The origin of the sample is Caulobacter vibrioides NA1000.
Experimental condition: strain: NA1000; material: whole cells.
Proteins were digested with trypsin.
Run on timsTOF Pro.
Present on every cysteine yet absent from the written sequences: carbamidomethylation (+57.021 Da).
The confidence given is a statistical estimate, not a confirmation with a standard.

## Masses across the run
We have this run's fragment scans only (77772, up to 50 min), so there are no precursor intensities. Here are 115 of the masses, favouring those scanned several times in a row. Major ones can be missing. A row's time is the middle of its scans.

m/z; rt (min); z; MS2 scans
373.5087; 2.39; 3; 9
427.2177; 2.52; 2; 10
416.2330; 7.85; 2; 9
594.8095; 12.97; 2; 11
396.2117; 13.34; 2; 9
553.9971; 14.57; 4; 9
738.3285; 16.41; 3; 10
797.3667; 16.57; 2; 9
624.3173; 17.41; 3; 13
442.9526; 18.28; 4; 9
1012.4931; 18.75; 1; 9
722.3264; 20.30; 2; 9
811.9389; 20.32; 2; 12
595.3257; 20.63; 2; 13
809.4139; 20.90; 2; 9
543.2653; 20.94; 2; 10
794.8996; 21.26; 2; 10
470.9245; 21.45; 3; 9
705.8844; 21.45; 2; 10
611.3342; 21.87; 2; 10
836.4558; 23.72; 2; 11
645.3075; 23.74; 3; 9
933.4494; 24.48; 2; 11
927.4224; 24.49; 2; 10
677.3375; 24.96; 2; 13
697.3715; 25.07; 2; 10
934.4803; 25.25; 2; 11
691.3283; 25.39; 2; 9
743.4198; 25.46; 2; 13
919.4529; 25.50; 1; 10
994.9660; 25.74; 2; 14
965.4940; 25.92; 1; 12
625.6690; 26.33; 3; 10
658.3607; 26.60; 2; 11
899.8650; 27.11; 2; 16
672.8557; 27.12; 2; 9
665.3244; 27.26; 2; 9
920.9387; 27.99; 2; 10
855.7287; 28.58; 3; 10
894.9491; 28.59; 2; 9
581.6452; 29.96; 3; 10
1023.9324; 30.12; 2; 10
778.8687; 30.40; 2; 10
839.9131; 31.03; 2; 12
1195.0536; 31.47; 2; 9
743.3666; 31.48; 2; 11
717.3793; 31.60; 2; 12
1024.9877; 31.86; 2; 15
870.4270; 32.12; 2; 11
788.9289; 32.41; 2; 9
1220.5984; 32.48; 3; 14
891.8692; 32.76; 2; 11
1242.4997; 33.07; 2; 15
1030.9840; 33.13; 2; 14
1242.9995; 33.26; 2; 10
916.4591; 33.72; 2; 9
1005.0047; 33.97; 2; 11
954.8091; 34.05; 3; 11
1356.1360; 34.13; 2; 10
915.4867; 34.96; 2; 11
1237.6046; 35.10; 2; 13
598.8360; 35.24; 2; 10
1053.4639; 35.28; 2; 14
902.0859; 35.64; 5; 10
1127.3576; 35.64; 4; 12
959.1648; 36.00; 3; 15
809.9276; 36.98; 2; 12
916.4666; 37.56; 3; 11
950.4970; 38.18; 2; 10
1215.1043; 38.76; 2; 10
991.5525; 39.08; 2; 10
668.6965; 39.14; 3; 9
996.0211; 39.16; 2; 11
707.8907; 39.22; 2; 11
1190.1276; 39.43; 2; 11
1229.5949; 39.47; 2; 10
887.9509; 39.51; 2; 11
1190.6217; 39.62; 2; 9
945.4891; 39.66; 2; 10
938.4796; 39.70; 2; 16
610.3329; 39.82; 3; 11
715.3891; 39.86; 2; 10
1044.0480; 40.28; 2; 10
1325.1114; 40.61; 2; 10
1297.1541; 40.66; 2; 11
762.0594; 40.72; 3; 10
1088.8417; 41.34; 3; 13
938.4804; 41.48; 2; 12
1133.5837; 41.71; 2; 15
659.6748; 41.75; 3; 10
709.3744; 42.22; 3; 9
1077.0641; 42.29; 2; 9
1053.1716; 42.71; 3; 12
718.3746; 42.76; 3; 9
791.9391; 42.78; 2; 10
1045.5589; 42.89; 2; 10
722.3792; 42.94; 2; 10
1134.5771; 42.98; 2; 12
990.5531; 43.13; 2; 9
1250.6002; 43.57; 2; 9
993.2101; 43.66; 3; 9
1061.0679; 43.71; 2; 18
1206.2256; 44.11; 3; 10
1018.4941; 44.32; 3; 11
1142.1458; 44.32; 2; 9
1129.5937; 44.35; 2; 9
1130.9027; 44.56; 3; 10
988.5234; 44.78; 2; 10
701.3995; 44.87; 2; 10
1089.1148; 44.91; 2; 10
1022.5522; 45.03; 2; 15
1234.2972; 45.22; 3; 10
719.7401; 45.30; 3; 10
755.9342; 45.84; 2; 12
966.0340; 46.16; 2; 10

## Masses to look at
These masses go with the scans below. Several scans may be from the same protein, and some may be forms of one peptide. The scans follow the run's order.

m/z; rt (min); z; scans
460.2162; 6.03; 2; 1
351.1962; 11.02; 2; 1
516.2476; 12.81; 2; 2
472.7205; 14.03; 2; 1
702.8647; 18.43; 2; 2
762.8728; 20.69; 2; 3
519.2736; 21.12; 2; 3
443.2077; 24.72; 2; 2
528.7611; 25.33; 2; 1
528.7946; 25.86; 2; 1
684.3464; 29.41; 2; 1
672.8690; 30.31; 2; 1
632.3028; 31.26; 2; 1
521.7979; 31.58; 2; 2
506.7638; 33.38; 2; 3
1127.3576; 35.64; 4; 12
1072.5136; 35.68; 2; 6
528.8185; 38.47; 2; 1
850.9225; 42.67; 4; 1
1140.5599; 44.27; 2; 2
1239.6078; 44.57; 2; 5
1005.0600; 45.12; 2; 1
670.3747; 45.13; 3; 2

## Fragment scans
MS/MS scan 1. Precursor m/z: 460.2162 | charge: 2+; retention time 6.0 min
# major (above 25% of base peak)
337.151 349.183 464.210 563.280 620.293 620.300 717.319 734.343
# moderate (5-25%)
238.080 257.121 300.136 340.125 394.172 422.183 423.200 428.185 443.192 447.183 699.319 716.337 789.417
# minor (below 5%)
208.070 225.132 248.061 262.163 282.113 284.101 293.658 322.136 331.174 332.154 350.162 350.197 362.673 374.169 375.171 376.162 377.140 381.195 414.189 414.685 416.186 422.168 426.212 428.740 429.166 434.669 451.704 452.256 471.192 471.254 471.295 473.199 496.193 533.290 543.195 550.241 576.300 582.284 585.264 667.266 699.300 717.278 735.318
Peptide: GQNGVDSSR
Certainty: near certain
Next best: nothing close
Source protein: LPS-assembly protein LptD (lptD, A0A0H3CA88)
Peak annotations:
mz,ion
349.183,y3+
464.210,y4+
563.280,y5+
620.300,y6+
734.343,y7+
331.174,y3-H2O+
332.154,y3-NH3+
447.183,y4-NH3+
716.337,y7-H2O+
717.319,y7-NH3+
340.125,b4-NH3+
451.704,p-NH3++

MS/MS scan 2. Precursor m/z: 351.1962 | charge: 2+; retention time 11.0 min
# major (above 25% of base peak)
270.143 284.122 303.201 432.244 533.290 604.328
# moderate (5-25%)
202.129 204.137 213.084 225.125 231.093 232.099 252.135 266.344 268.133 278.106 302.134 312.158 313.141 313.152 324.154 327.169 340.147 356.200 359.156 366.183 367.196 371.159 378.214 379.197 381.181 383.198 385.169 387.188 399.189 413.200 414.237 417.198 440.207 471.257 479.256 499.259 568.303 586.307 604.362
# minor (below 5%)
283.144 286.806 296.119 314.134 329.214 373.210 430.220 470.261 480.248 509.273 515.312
Peptide: PATEVGK
Certainty: near certain
Next best: nothing close
Source protein: Cation pump-linked membrane protein fixH (fixH, A0A0H3C9G3)
Peak annotations:
mz,ion
204.137,y2+
303.201,y3+
432.244,y4+
533.290,y5+
604.328,y6+
270.143,b3+
399.189,b4+
414.237,y4-H2O+
252.135,b3-H2O+
381.181,b4-H2O+
480.248,b5-H2O+
284.122,internal ATE-H2O
302.134,internal ATE
387.188,internal TEVG

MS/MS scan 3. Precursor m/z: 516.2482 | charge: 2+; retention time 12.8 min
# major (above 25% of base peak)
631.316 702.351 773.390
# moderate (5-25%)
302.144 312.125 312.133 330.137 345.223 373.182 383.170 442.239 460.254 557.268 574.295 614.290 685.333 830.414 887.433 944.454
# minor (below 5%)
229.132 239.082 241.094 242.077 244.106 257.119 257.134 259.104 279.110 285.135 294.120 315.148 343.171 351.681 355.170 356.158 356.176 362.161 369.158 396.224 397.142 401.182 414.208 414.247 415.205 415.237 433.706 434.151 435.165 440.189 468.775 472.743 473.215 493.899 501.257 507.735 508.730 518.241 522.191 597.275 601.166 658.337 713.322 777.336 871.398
Peptide: SGGGAQSSPQR
Certainty: near certain
Next best: nothing close
Source protein: NlpC/P60-family cell wall-associated hydrolase (CCNA_02863, A0A0H3CA60)
Peak annotations:
mz,ion
574.295,y5+
702.351,y6+
351.681,y6++
773.390,y7+
830.414,y8+
887.433,y9+
944.454,y10+
259.104,b4+
330.137,b5+
557.268,y5-NH3+
685.333,y6-NH3+
343.171,y6-NH3++
241.094,b4-H2O+
312.133,b5-H2O+
440.189,b6-H2O+
302.144,a5+
507.735,p-NH3++

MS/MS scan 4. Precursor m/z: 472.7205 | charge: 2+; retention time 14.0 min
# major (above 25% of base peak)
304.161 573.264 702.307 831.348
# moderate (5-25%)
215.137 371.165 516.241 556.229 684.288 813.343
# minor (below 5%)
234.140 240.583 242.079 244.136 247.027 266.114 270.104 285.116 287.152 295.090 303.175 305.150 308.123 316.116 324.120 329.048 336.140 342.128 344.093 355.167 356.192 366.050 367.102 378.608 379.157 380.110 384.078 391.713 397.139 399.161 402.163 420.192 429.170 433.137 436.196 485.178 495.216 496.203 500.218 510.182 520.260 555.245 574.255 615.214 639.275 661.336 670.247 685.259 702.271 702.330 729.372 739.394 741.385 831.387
Peptide: IEEGPDER
Certainty: near certain
Next best: nothing close
Source protein: Cation/multidrug efflux pump, AcrB family (acrB3, A0A0H3C7I8)
Peak annotations:
mz,ion
304.161,y2+
516.241,y4+
573.264,y5+
702.307,y6+
831.348,y7+
402.163,y3-NH3+
684.288,y6-H2O+
813.343,y7-H2O+
215.137,a2+
316.116,internal EEG
324.120,internal PDE-H2O
342.128,internal PDE

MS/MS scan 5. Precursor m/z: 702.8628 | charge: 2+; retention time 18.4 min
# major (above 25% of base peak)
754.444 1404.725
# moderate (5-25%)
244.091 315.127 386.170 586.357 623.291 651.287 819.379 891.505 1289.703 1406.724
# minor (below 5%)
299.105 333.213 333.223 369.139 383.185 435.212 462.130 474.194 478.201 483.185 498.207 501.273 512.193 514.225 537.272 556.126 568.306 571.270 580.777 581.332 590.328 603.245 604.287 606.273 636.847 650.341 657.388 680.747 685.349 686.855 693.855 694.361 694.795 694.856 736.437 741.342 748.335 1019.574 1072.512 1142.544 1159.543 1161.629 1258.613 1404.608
Peptide: DQAAQHPAPGVSVK
Certainty: near certain
Next best: nothing close
Source protein: Cation/multidrug efflux pump, AcrB family (acrB3, A0A0H3C7I8)
Peak annotations:
mz,ion
333.213,y3+
586.357,y6+
657.388,y7+
754.444,y8+
891.505,y9+
1019.574,y10+
1161.629,y12+
581.332,y12++
1289.703,y13+
244.091,b2+
315.127,b3+
386.170,b4+
514.225,b5+
651.287,b6+
748.335,b7+
819.379,b8+
1072.512,b11+
1159.543,b12+
1258.613,b13+
736.437,y8-H2O+
501.273,y10-H2O++
636.847,y13-NH3++
369.139,b4-NH3+
1142.544,b12-NH3+
571.270,b12-H2O++
623.291,a6+
693.855,p-H2O++
694.361,p-NH3++
1404.725,p+
694.856,p-NH3++ isotope

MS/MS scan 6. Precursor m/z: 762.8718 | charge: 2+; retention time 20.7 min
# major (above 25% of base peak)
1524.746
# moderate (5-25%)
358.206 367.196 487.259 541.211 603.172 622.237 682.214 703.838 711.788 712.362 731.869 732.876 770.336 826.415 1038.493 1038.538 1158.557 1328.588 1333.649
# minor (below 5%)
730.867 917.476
Peptide: KATGEPDAM(ox)AIGYGK
Certainty: very likely
Next best: nothing close
Source protein: Acetyl-coenzyme A carboxylase carboxyl transferase subunit beta (accD, B8H660)
Peak annotations:
mz,ion
367.196,y3+
826.415,y8+
1038.493,y10+
358.206,b4+
487.259,b5+
1158.557,b12+
1524.746,p+

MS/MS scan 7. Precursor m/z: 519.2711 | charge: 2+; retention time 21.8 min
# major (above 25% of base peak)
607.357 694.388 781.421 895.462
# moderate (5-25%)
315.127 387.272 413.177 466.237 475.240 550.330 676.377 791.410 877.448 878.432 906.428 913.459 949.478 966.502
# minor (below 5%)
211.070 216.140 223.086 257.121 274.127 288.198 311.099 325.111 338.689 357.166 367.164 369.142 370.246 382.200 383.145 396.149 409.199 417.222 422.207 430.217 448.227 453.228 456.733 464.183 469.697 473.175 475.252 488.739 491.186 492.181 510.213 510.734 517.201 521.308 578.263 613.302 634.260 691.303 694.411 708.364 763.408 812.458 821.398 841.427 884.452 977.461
Peptide: AANSSGYVLR
Certainty: near certain
Next best: nothing close
Source protein: Cation/multidrug efflux pump, AcrB family (acrB3, A0A0H3C7I8)
Peak annotations:
mz,ion
288.198,y2+
387.272,y3+
550.330,y4+
607.357,y5+
694.388,y6+
781.421,y7+
895.462,y8+
966.502,y9+
257.121,b3+
370.246,y3-NH3+
676.377,y6-H2O+
338.689,y6-H2O++
763.408,y7-H2O+
877.448,y8-H2O+
878.432,y8-NH3+
949.478,y9-NH3+
475.240,y9-NH3++
413.177,b5-H2O+

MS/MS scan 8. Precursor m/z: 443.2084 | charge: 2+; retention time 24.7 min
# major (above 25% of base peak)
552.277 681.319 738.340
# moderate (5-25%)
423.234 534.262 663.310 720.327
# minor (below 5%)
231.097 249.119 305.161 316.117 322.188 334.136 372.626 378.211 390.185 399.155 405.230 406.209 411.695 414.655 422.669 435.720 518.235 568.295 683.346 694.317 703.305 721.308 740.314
Peptide: FGEETFR
Certainty: near certain
Next best: nothing close
Source protein: LPS-assembly protein LptD (lptD, A0A0H3CA88)
Peak annotations:
mz,ion
322.188,y2+
423.234,y3+
552.277,y4+
681.319,y5+
738.340,y6+
334.136,b3+
305.161,y2-NH3+
406.209,y3-NH3+
534.262,y4-H2O+
663.310,y5-H2O+
720.327,y6-H2O+
721.308,y6-NH3+
231.097,internal ET

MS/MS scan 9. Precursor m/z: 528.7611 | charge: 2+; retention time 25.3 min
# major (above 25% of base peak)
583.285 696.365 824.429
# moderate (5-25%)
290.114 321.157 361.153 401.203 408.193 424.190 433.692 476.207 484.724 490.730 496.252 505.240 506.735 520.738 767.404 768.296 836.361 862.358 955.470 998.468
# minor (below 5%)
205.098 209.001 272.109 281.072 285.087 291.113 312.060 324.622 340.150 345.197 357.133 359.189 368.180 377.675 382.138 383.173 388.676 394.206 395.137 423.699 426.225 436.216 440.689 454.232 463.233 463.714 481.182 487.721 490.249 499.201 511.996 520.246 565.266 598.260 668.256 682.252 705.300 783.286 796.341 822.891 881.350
Peptide: TMGALSASYR
Certainty: near certain
Next best: nothing close
Source protein: Cation/multidrug efflux pump, AcrB family (acrB3, A0A0H3C7I8)
Peak annotations:
mz,ion
496.252,y4+
583.285,y5+
696.365,y6+
767.404,y7+
824.429,y8+
955.470,y9+
290.114,b3+
361.153,b4+
321.157,y2-NH3+
408.193,y3-NH3+
565.266,y5-H2O+
272.109,b3-H2O+
205.098,a2+
520.246,p-NH3++

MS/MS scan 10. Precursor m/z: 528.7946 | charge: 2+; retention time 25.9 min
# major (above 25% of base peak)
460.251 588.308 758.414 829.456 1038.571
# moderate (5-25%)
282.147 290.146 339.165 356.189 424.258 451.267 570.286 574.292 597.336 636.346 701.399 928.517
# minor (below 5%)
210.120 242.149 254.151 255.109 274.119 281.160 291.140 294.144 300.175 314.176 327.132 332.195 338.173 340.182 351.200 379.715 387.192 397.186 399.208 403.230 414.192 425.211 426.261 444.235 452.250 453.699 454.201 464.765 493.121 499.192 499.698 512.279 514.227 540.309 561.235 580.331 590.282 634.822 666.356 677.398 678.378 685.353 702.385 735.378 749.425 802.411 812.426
Peptide: QVAGIQGIDR
Certainty: near certain
Next best: nothing close
Source protein: Cation/multidrug efflux pump, AcrB family (acrB3, A0A0H3C7I8)
Peak annotations:
mz,ion
290.146,y2+
403.230,y3+
460.251,y4+
588.308,y5+
701.399,y6+
351.200,y6++
758.414,y7+
379.715,y7++
829.456,y8+
928.517,y9+
464.765,y9++
356.189,b4+
597.336,b6+
812.426,y8-NH3+
210.120,b2-H2O+
281.160,b3-H2O+
282.147,b3-NH3+
339.165,b4-NH3+
451.267,b5-H2O+
452.250,b5-NH3+
636.346,b7-H2O+
749.425,b8-H2O+
242.149,internal IQ

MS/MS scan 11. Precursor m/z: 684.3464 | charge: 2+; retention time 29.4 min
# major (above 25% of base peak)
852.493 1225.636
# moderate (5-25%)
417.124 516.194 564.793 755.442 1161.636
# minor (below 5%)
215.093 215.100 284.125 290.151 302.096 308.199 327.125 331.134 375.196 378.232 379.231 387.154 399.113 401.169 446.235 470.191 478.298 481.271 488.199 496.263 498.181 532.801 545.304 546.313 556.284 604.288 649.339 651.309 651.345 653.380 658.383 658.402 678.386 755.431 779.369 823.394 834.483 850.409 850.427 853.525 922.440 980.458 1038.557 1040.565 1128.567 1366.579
Peptide: VDDGEPPLVAAER
Certainty: near certain
Next best: nothing close
Source protein: Cation/multidrug efflux pump, AcrB family (acrB3, A0A0H3C7I8)
Peak annotations:
mz,ion
375.196,y3+
446.235,y4+
545.304,y5+
658.383,y6+
755.442,y7+
852.493,y8+
1038.557,y10+
215.100,b2+
387.154,b4+
516.194,b5+
823.394,b8+
922.440,b9+
834.483,y8-H2O+
498.181,b5-H2O+
488.199,a5+
284.125,internal GEP
302.096,internal DGE
308.199,internal PPL
417.124,internal DDGE
478.298,internal PPLVA
Likely co-fragmented peptide: AAFVEAQSELM(ox)R, charge 2, m/z 684.34; its peaks: b3+ 290.151, y5+ 651.309, y6+ 779.369, y7+ 850.409

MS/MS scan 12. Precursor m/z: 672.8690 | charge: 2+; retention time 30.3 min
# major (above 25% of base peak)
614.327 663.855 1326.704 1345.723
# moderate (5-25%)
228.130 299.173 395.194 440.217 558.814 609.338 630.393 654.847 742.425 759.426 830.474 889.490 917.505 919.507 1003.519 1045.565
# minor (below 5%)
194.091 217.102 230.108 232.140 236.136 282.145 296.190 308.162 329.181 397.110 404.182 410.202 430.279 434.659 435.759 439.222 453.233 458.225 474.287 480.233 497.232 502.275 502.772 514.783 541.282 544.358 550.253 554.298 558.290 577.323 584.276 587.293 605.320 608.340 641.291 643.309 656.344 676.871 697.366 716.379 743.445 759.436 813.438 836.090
Peptide: QVLDFKPLGDGR
Certainty: near certain
Next best: nothing close
Source protein: a variant or close relative of Cation pump-linked membrane protein fixH (fixH, A0A0H3C9G3)
Peak annotations:
mz,ion
232.140,y2+
404.182,y4+
614.327,y6+
742.425,y7+
889.490,y8+
228.130,b2+
439.222,b4-NH3+
663.855,p-H2O++
440.217,internal PLGDG

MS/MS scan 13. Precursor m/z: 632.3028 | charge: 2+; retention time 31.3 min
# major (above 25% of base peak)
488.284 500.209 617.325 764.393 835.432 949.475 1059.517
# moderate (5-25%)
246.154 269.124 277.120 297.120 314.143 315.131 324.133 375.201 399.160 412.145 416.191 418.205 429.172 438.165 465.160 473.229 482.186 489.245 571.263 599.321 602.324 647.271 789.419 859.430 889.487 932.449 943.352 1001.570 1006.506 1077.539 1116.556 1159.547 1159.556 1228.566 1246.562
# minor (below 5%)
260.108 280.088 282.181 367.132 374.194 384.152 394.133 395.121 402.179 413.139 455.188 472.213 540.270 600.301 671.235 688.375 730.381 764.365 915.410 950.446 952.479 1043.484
Peptide: DAQNAFELEAR
Certainty: near certain
Next best: nothing close
Source protein: Cation pump-linked membrane protein fixH (fixH, A0A0H3C9G3)
Peak annotations:
mz,ion
246.154,y2+
375.201,y3+
488.284,y4+
617.325,y5+
764.393,y6+
835.432,y7+
949.475,y8+
1077.539,y9+
315.131,b3+
429.172,b4+
500.209,b5+
647.271,b6+
599.321,y5-H2O+
600.301,y5-NH3+
932.449,y8-NH3+
1059.517,y9-H2O+
297.120,b3-H2O+
412.145,b4-NH3+
472.213,a5+
277.120,internal FE
314.143,internal AQN
Likely co-fragmented peptide: VCIVTGAASGLGR, charge 2, m/z 630.84; its peaks: b2+ 260.108, y8+ 688.375, y9+ 789.419, b9+ 859.430, y11+ 1001.570

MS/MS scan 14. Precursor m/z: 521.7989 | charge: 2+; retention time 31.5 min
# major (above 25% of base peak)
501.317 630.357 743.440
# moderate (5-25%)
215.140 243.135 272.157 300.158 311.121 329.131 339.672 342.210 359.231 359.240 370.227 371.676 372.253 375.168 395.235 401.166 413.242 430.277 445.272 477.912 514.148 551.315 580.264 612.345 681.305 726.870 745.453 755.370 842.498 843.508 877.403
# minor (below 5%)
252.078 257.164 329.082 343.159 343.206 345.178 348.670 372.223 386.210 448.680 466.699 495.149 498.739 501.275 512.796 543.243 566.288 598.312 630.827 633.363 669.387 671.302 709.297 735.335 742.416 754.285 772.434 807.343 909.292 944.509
Peptide: EAVIEAAALR
Certainty: near certain
Next best: nothing close
Source protein: Cation/multidrug efflux pump, AcrB family (acrB3, A0A0H3C7I8)
Peak annotations:
mz,ion
359.240,y3+
430.277,y4+
501.317,y5+
630.357,y6+
743.440,y7+
372.223,y7++
842.498,y8+
300.158,b3+
413.242,b4+
342.210,y3-NH3+
612.345,y6-H2O+
395.235,b4-H2O+
272.157,a3+
512.796,p-H2O++
215.140,internal IE-CO
243.135,internal IE
343.159,internal EAAA

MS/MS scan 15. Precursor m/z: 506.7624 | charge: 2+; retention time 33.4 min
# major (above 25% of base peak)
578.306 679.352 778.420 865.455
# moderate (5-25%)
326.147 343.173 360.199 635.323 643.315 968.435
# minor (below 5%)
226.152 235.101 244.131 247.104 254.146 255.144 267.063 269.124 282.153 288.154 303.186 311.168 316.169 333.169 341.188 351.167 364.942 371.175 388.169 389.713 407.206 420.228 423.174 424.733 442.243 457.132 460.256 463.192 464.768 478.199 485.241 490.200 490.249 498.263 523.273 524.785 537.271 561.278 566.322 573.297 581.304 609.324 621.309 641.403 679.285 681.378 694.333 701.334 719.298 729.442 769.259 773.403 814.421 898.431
Peptide: FSVTAFGQR
Certainty: near certain
Next best: nothing close
Source protein: LPS-assembly protein LptD (lptD, A0A0H3CA88)
Peak annotations:
mz,ion
360.199,y3+
578.306,y5+
679.352,y6+
778.420,y7+
389.713,y7++
865.455,y8+
343.173,y3-NH3+
561.278,y5-NH3+
316.169,b3-H2O+
635.323,b6-H2O+
288.154,internal SVT

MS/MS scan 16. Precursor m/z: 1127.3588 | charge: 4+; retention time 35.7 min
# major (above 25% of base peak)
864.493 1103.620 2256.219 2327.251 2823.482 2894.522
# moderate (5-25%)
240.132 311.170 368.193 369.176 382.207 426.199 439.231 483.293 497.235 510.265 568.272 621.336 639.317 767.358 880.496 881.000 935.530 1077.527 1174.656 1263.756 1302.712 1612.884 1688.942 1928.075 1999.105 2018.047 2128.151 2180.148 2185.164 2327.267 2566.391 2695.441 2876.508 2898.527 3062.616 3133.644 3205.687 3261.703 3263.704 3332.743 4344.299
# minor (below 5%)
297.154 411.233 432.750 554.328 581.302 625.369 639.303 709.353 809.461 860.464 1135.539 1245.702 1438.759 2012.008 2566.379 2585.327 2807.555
Peptide: no reliable match

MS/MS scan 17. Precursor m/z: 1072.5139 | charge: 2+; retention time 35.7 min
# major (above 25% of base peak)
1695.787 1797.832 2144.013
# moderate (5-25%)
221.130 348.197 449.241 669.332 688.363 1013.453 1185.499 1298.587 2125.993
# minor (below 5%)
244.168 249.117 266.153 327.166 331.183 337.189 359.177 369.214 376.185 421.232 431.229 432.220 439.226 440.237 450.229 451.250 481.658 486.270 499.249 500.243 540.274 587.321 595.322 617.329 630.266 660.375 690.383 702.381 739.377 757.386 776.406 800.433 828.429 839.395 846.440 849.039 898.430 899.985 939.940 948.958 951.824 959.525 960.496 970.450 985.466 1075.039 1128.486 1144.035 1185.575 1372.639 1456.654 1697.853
Peptide: TFVTPAASALGDDTQETYTR
Certainty: near certain
Next best: nothing close
Source protein: LPS-assembly protein LptD (lptD, A0A0H3CA88)
Peak annotations:
mz,ion
439.226,y3+
540.274,y4+
669.332,y5+
898.430,y7+
1013.453,y8+
1128.486,y9+
1185.499,y10+
1298.587,y11+
1456.654,y13+
1695.787,y16+
348.197,b3+
449.241,b4+
617.329,b6+
688.363,b7+
846.440,b9+
959.525,b10+
839.395,y16-H2O++
939.940,y18-NH3++
431.229,b4-H2O+
757.386,b8-H2O+
828.429,b9-H2O+
221.130,a2+
660.375,a7+
2144.013,p+
327.166,internal PAAS
369.214,internal VTPA

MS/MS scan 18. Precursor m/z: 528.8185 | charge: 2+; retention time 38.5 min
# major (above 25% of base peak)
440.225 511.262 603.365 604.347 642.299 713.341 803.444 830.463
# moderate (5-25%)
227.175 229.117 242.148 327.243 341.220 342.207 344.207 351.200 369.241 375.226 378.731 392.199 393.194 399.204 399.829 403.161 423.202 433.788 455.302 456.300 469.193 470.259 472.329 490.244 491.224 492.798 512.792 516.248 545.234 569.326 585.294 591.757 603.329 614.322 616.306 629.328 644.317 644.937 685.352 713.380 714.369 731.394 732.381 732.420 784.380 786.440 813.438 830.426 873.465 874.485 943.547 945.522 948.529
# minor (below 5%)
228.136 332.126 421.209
Peptide: LLVQIDLDK
Certainty: near certain
Next best: nothing close
Source protein: Cation/multidrug efflux pump, AcrB family (acrB3, A0A0H3C7I8)
Peak annotations:
mz,ion
375.226,y3+
490.244,y4+
603.329,y5+
731.394,y6+
830.463,y7+
943.547,y8+
227.175,b2+
713.380,y6-H2O+
714.369,y6-NH3+
813.438,y7-NH3+
341.220,internal LVQ
470.259,internal QIDL
Likely co-fragmented peptide: RAPDAMAAAEMALIR, charge 3, m/z 529.61; its peaks: b4+ 440.225, y4+ 472.329, b5+ 511.262, y5+ 603.365, b6+ 642.299, b7+ 713.341, b8+ 784.380, y7+ 803.444, y8+ 874.485, y9+ 945.522

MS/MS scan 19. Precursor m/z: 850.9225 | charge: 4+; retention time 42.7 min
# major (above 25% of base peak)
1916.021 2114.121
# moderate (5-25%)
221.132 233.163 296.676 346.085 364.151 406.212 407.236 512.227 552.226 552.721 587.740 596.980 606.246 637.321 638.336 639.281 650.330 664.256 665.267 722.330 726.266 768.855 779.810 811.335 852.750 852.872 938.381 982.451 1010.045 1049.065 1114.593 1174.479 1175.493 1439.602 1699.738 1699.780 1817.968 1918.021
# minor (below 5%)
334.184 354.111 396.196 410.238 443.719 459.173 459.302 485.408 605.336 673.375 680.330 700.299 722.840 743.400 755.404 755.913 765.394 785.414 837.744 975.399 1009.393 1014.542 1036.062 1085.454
Peptide: FTFDDGQYEALPTPPVVEDPLKFSDGKPYK
Certainty: toss-up
Next best: nothing close
Source protein: Acetyl-coenzyme A carboxylase carboxyl transferase subunit beta (accD, B8H660), if the peptide is right
Peak annotations:
mz,ion
407.236,y3+
296.676,y5++
1916.021,y17+
2114.121,y19+
396.196,b3+
811.335,b7+
1174.479,b10+
1049.065,y19-NH3++
665.267,b6-H2O+
221.132,a2+
364.151,internal TFD
637.321,internal PPVVED

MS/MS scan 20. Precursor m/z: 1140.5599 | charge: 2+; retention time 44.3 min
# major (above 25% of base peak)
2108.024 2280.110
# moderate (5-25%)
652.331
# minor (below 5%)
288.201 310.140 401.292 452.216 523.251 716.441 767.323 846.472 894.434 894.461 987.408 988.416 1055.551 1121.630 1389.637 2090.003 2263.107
Peptide: TAPPDGLGDDGYYLESDLLIR
Certainty: very likely
Next best: nothing close
Source protein: LPS-assembly protein LptD (lptD, A0A0H3CA88)
Peak annotations:
mz,ion
288.201,y2+
401.292,y3+
716.441,y6+
1121.630,y9+
2108.024,y19+
652.331,b7+
2090.003,y19-H2O+
2280.110,p+
310.140,internal PPD

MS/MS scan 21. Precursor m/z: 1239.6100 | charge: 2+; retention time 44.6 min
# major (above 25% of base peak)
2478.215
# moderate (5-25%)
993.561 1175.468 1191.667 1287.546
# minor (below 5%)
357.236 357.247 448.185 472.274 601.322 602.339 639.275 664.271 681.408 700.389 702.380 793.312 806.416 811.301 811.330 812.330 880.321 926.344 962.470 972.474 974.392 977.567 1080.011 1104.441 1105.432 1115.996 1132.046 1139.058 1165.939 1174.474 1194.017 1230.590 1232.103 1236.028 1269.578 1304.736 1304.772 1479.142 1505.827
Peptide: FTFDDGQYEALPTPPVVEDPLK
Certainty: very likely
Next best: nothing close
Source protein: Acetyl-coenzyme A carboxylase carboxyl transferase subunit beta (accD, B8H660)
Peak annotations:
mz,ion
357.247,y3+
472.274,y4+
601.322,y5+
700.389,y6+
993.561,y9+
1191.667,y11+
1304.736,y12+
811.330,b7+
974.392,b8+
1174.474,b10+
1287.546,b11+
793.312,b7-H2O+
1230.590,p-H2O++
2478.215,p+

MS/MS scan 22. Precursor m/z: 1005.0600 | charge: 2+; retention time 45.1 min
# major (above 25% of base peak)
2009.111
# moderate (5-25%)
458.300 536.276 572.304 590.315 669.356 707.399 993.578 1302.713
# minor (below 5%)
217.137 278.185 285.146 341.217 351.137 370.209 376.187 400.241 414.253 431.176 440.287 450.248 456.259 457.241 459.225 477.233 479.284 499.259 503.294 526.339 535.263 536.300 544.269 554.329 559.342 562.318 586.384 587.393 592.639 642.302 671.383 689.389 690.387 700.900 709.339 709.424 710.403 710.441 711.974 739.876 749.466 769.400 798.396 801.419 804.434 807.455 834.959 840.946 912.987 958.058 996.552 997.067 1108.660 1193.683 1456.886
Peptide: ALGVGGVDFSLPFYKPLTK
Certainty: near certain
Next best: nothing close
Source protein: LPS-assembly protein LptD (lptD, A0A0H3CA88)
Peak annotations:
mz,ion
458.300,y4+
586.384,y5+
749.466,y6+
993.578,y8+
1193.683,y10+
834.959,y15++
912.987,y17++
341.217,b4+
554.329,b7+
669.356,b8+
440.287,y4-H2O+
996.552,p-NH3++
2009.111,p+

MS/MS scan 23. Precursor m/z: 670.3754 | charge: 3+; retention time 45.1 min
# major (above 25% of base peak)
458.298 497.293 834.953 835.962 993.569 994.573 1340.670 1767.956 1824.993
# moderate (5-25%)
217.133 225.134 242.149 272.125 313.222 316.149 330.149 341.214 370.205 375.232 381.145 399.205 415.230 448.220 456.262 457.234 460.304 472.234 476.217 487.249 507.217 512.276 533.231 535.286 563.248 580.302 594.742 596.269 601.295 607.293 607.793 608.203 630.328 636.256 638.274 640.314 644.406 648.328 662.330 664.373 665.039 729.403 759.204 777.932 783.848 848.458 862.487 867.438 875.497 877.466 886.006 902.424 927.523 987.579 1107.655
The same neutral mass as scan 22, at another charge and at about the same time. The peaks in common include that scan's b4+, y4+, y8+ and y15++.
Peptide: ALGVGGVDFSLPFYKPLTK
Certainty: very likely
Next best: nothing close
Source protein: LPS-assembly protein LptD (lptD, A0A0H3CA88)
Peak annotations:
mz,ion
458.298,y4+
375.232,y6++
993.569,y8+
497.293,y8++
777.932,y13++
834.953,y15++
1767.956,y16+
1824.993,y17+
242.149,b3+
341.214,b4+
313.222,a4+
664.373,p-H2O+++
272.125,internal GVD
994.573,y8+ isotope

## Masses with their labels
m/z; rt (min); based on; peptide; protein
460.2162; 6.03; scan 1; GQNGVDSSR; lptD
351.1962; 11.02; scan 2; PATEVGK; fixH
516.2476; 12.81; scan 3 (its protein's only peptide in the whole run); SGGGAQSSPQR; NlpC/P60-family cell wall-associated hydrolase (A0A0H3CA60) (rests on one peptide)
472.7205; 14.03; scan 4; IEEGPDER; acrB3
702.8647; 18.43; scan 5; DQAAQHPAPGVSVK; acrB3
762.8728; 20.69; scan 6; KATGEPDAM(ox)AIGYGK; accD
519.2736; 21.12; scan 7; AANSSGYVLR; acrB3
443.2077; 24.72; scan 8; FGEETFR; lptD
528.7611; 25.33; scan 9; TMGALSASYR; acrB3
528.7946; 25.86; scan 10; QVAGIQGIDR; acrB3
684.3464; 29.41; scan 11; VDDGEPPLVAAER; acrB3
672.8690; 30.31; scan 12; QVLDFKPLGDGR; a variant or close relative of fixH
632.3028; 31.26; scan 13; DAQNAFELEAR; fixH
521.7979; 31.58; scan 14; EAVIEAAALR; acrB3
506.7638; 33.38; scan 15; FSVTAFGQR; lptD
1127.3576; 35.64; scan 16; unknown; -
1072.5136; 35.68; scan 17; TFVTPAASALGDDTQETYTR; lptD
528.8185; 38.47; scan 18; LLVQIDLDK; acrB3
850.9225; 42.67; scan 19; FTFDDGQYEALPTPPVVEDPLKFSDGKPYK (uncertain); accD, if the peptide is right
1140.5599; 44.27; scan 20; TAPPDGLGDDGYYLESDLLIR; lptD
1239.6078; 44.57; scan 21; FTFDDGQYEALPTPPVVEDPLK; accD
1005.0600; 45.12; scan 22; ALGVGGVDFSLPFYKPLTK; lptD
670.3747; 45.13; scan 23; ALGVGGVDFSLPFYKPLTK; lptD

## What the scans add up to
- Scans 1, 8, 15, 17, 20, 22 and 23: 6 peptides of LPS-assembly protein LptD (lptD, A0A0H3CA88). These scans cover residues 58-78, 317-323, 470-478, 512-550 and 736-744 of its 809 residues.
- Scans 2, 12 and 13: 3 peptides of Cation pump-linked membrane protein fixH (fixH, A0A0H3C9G3) or of its close relatives.
- Scans 4, 5, 7, 9, 10, 11, 14 and 18: 8 peptides of Cation/multidrug efflux pump, AcrB family (acrB3, A0A0H3C7I8). These scans cover residues 69-78, 246-255, 262-269, 414-426, 506-515, 714-722, 833-846 and 949-958 of its 1047 residues.
- Scans 6 and 21: 2 peptides of Acetyl-coenzyme A carboxylase carboxyl transferase subunit beta (accD, B8H660). These scans cover residues 84-105 and 121-135 of its 307 residues. Scan 19 may belong here too.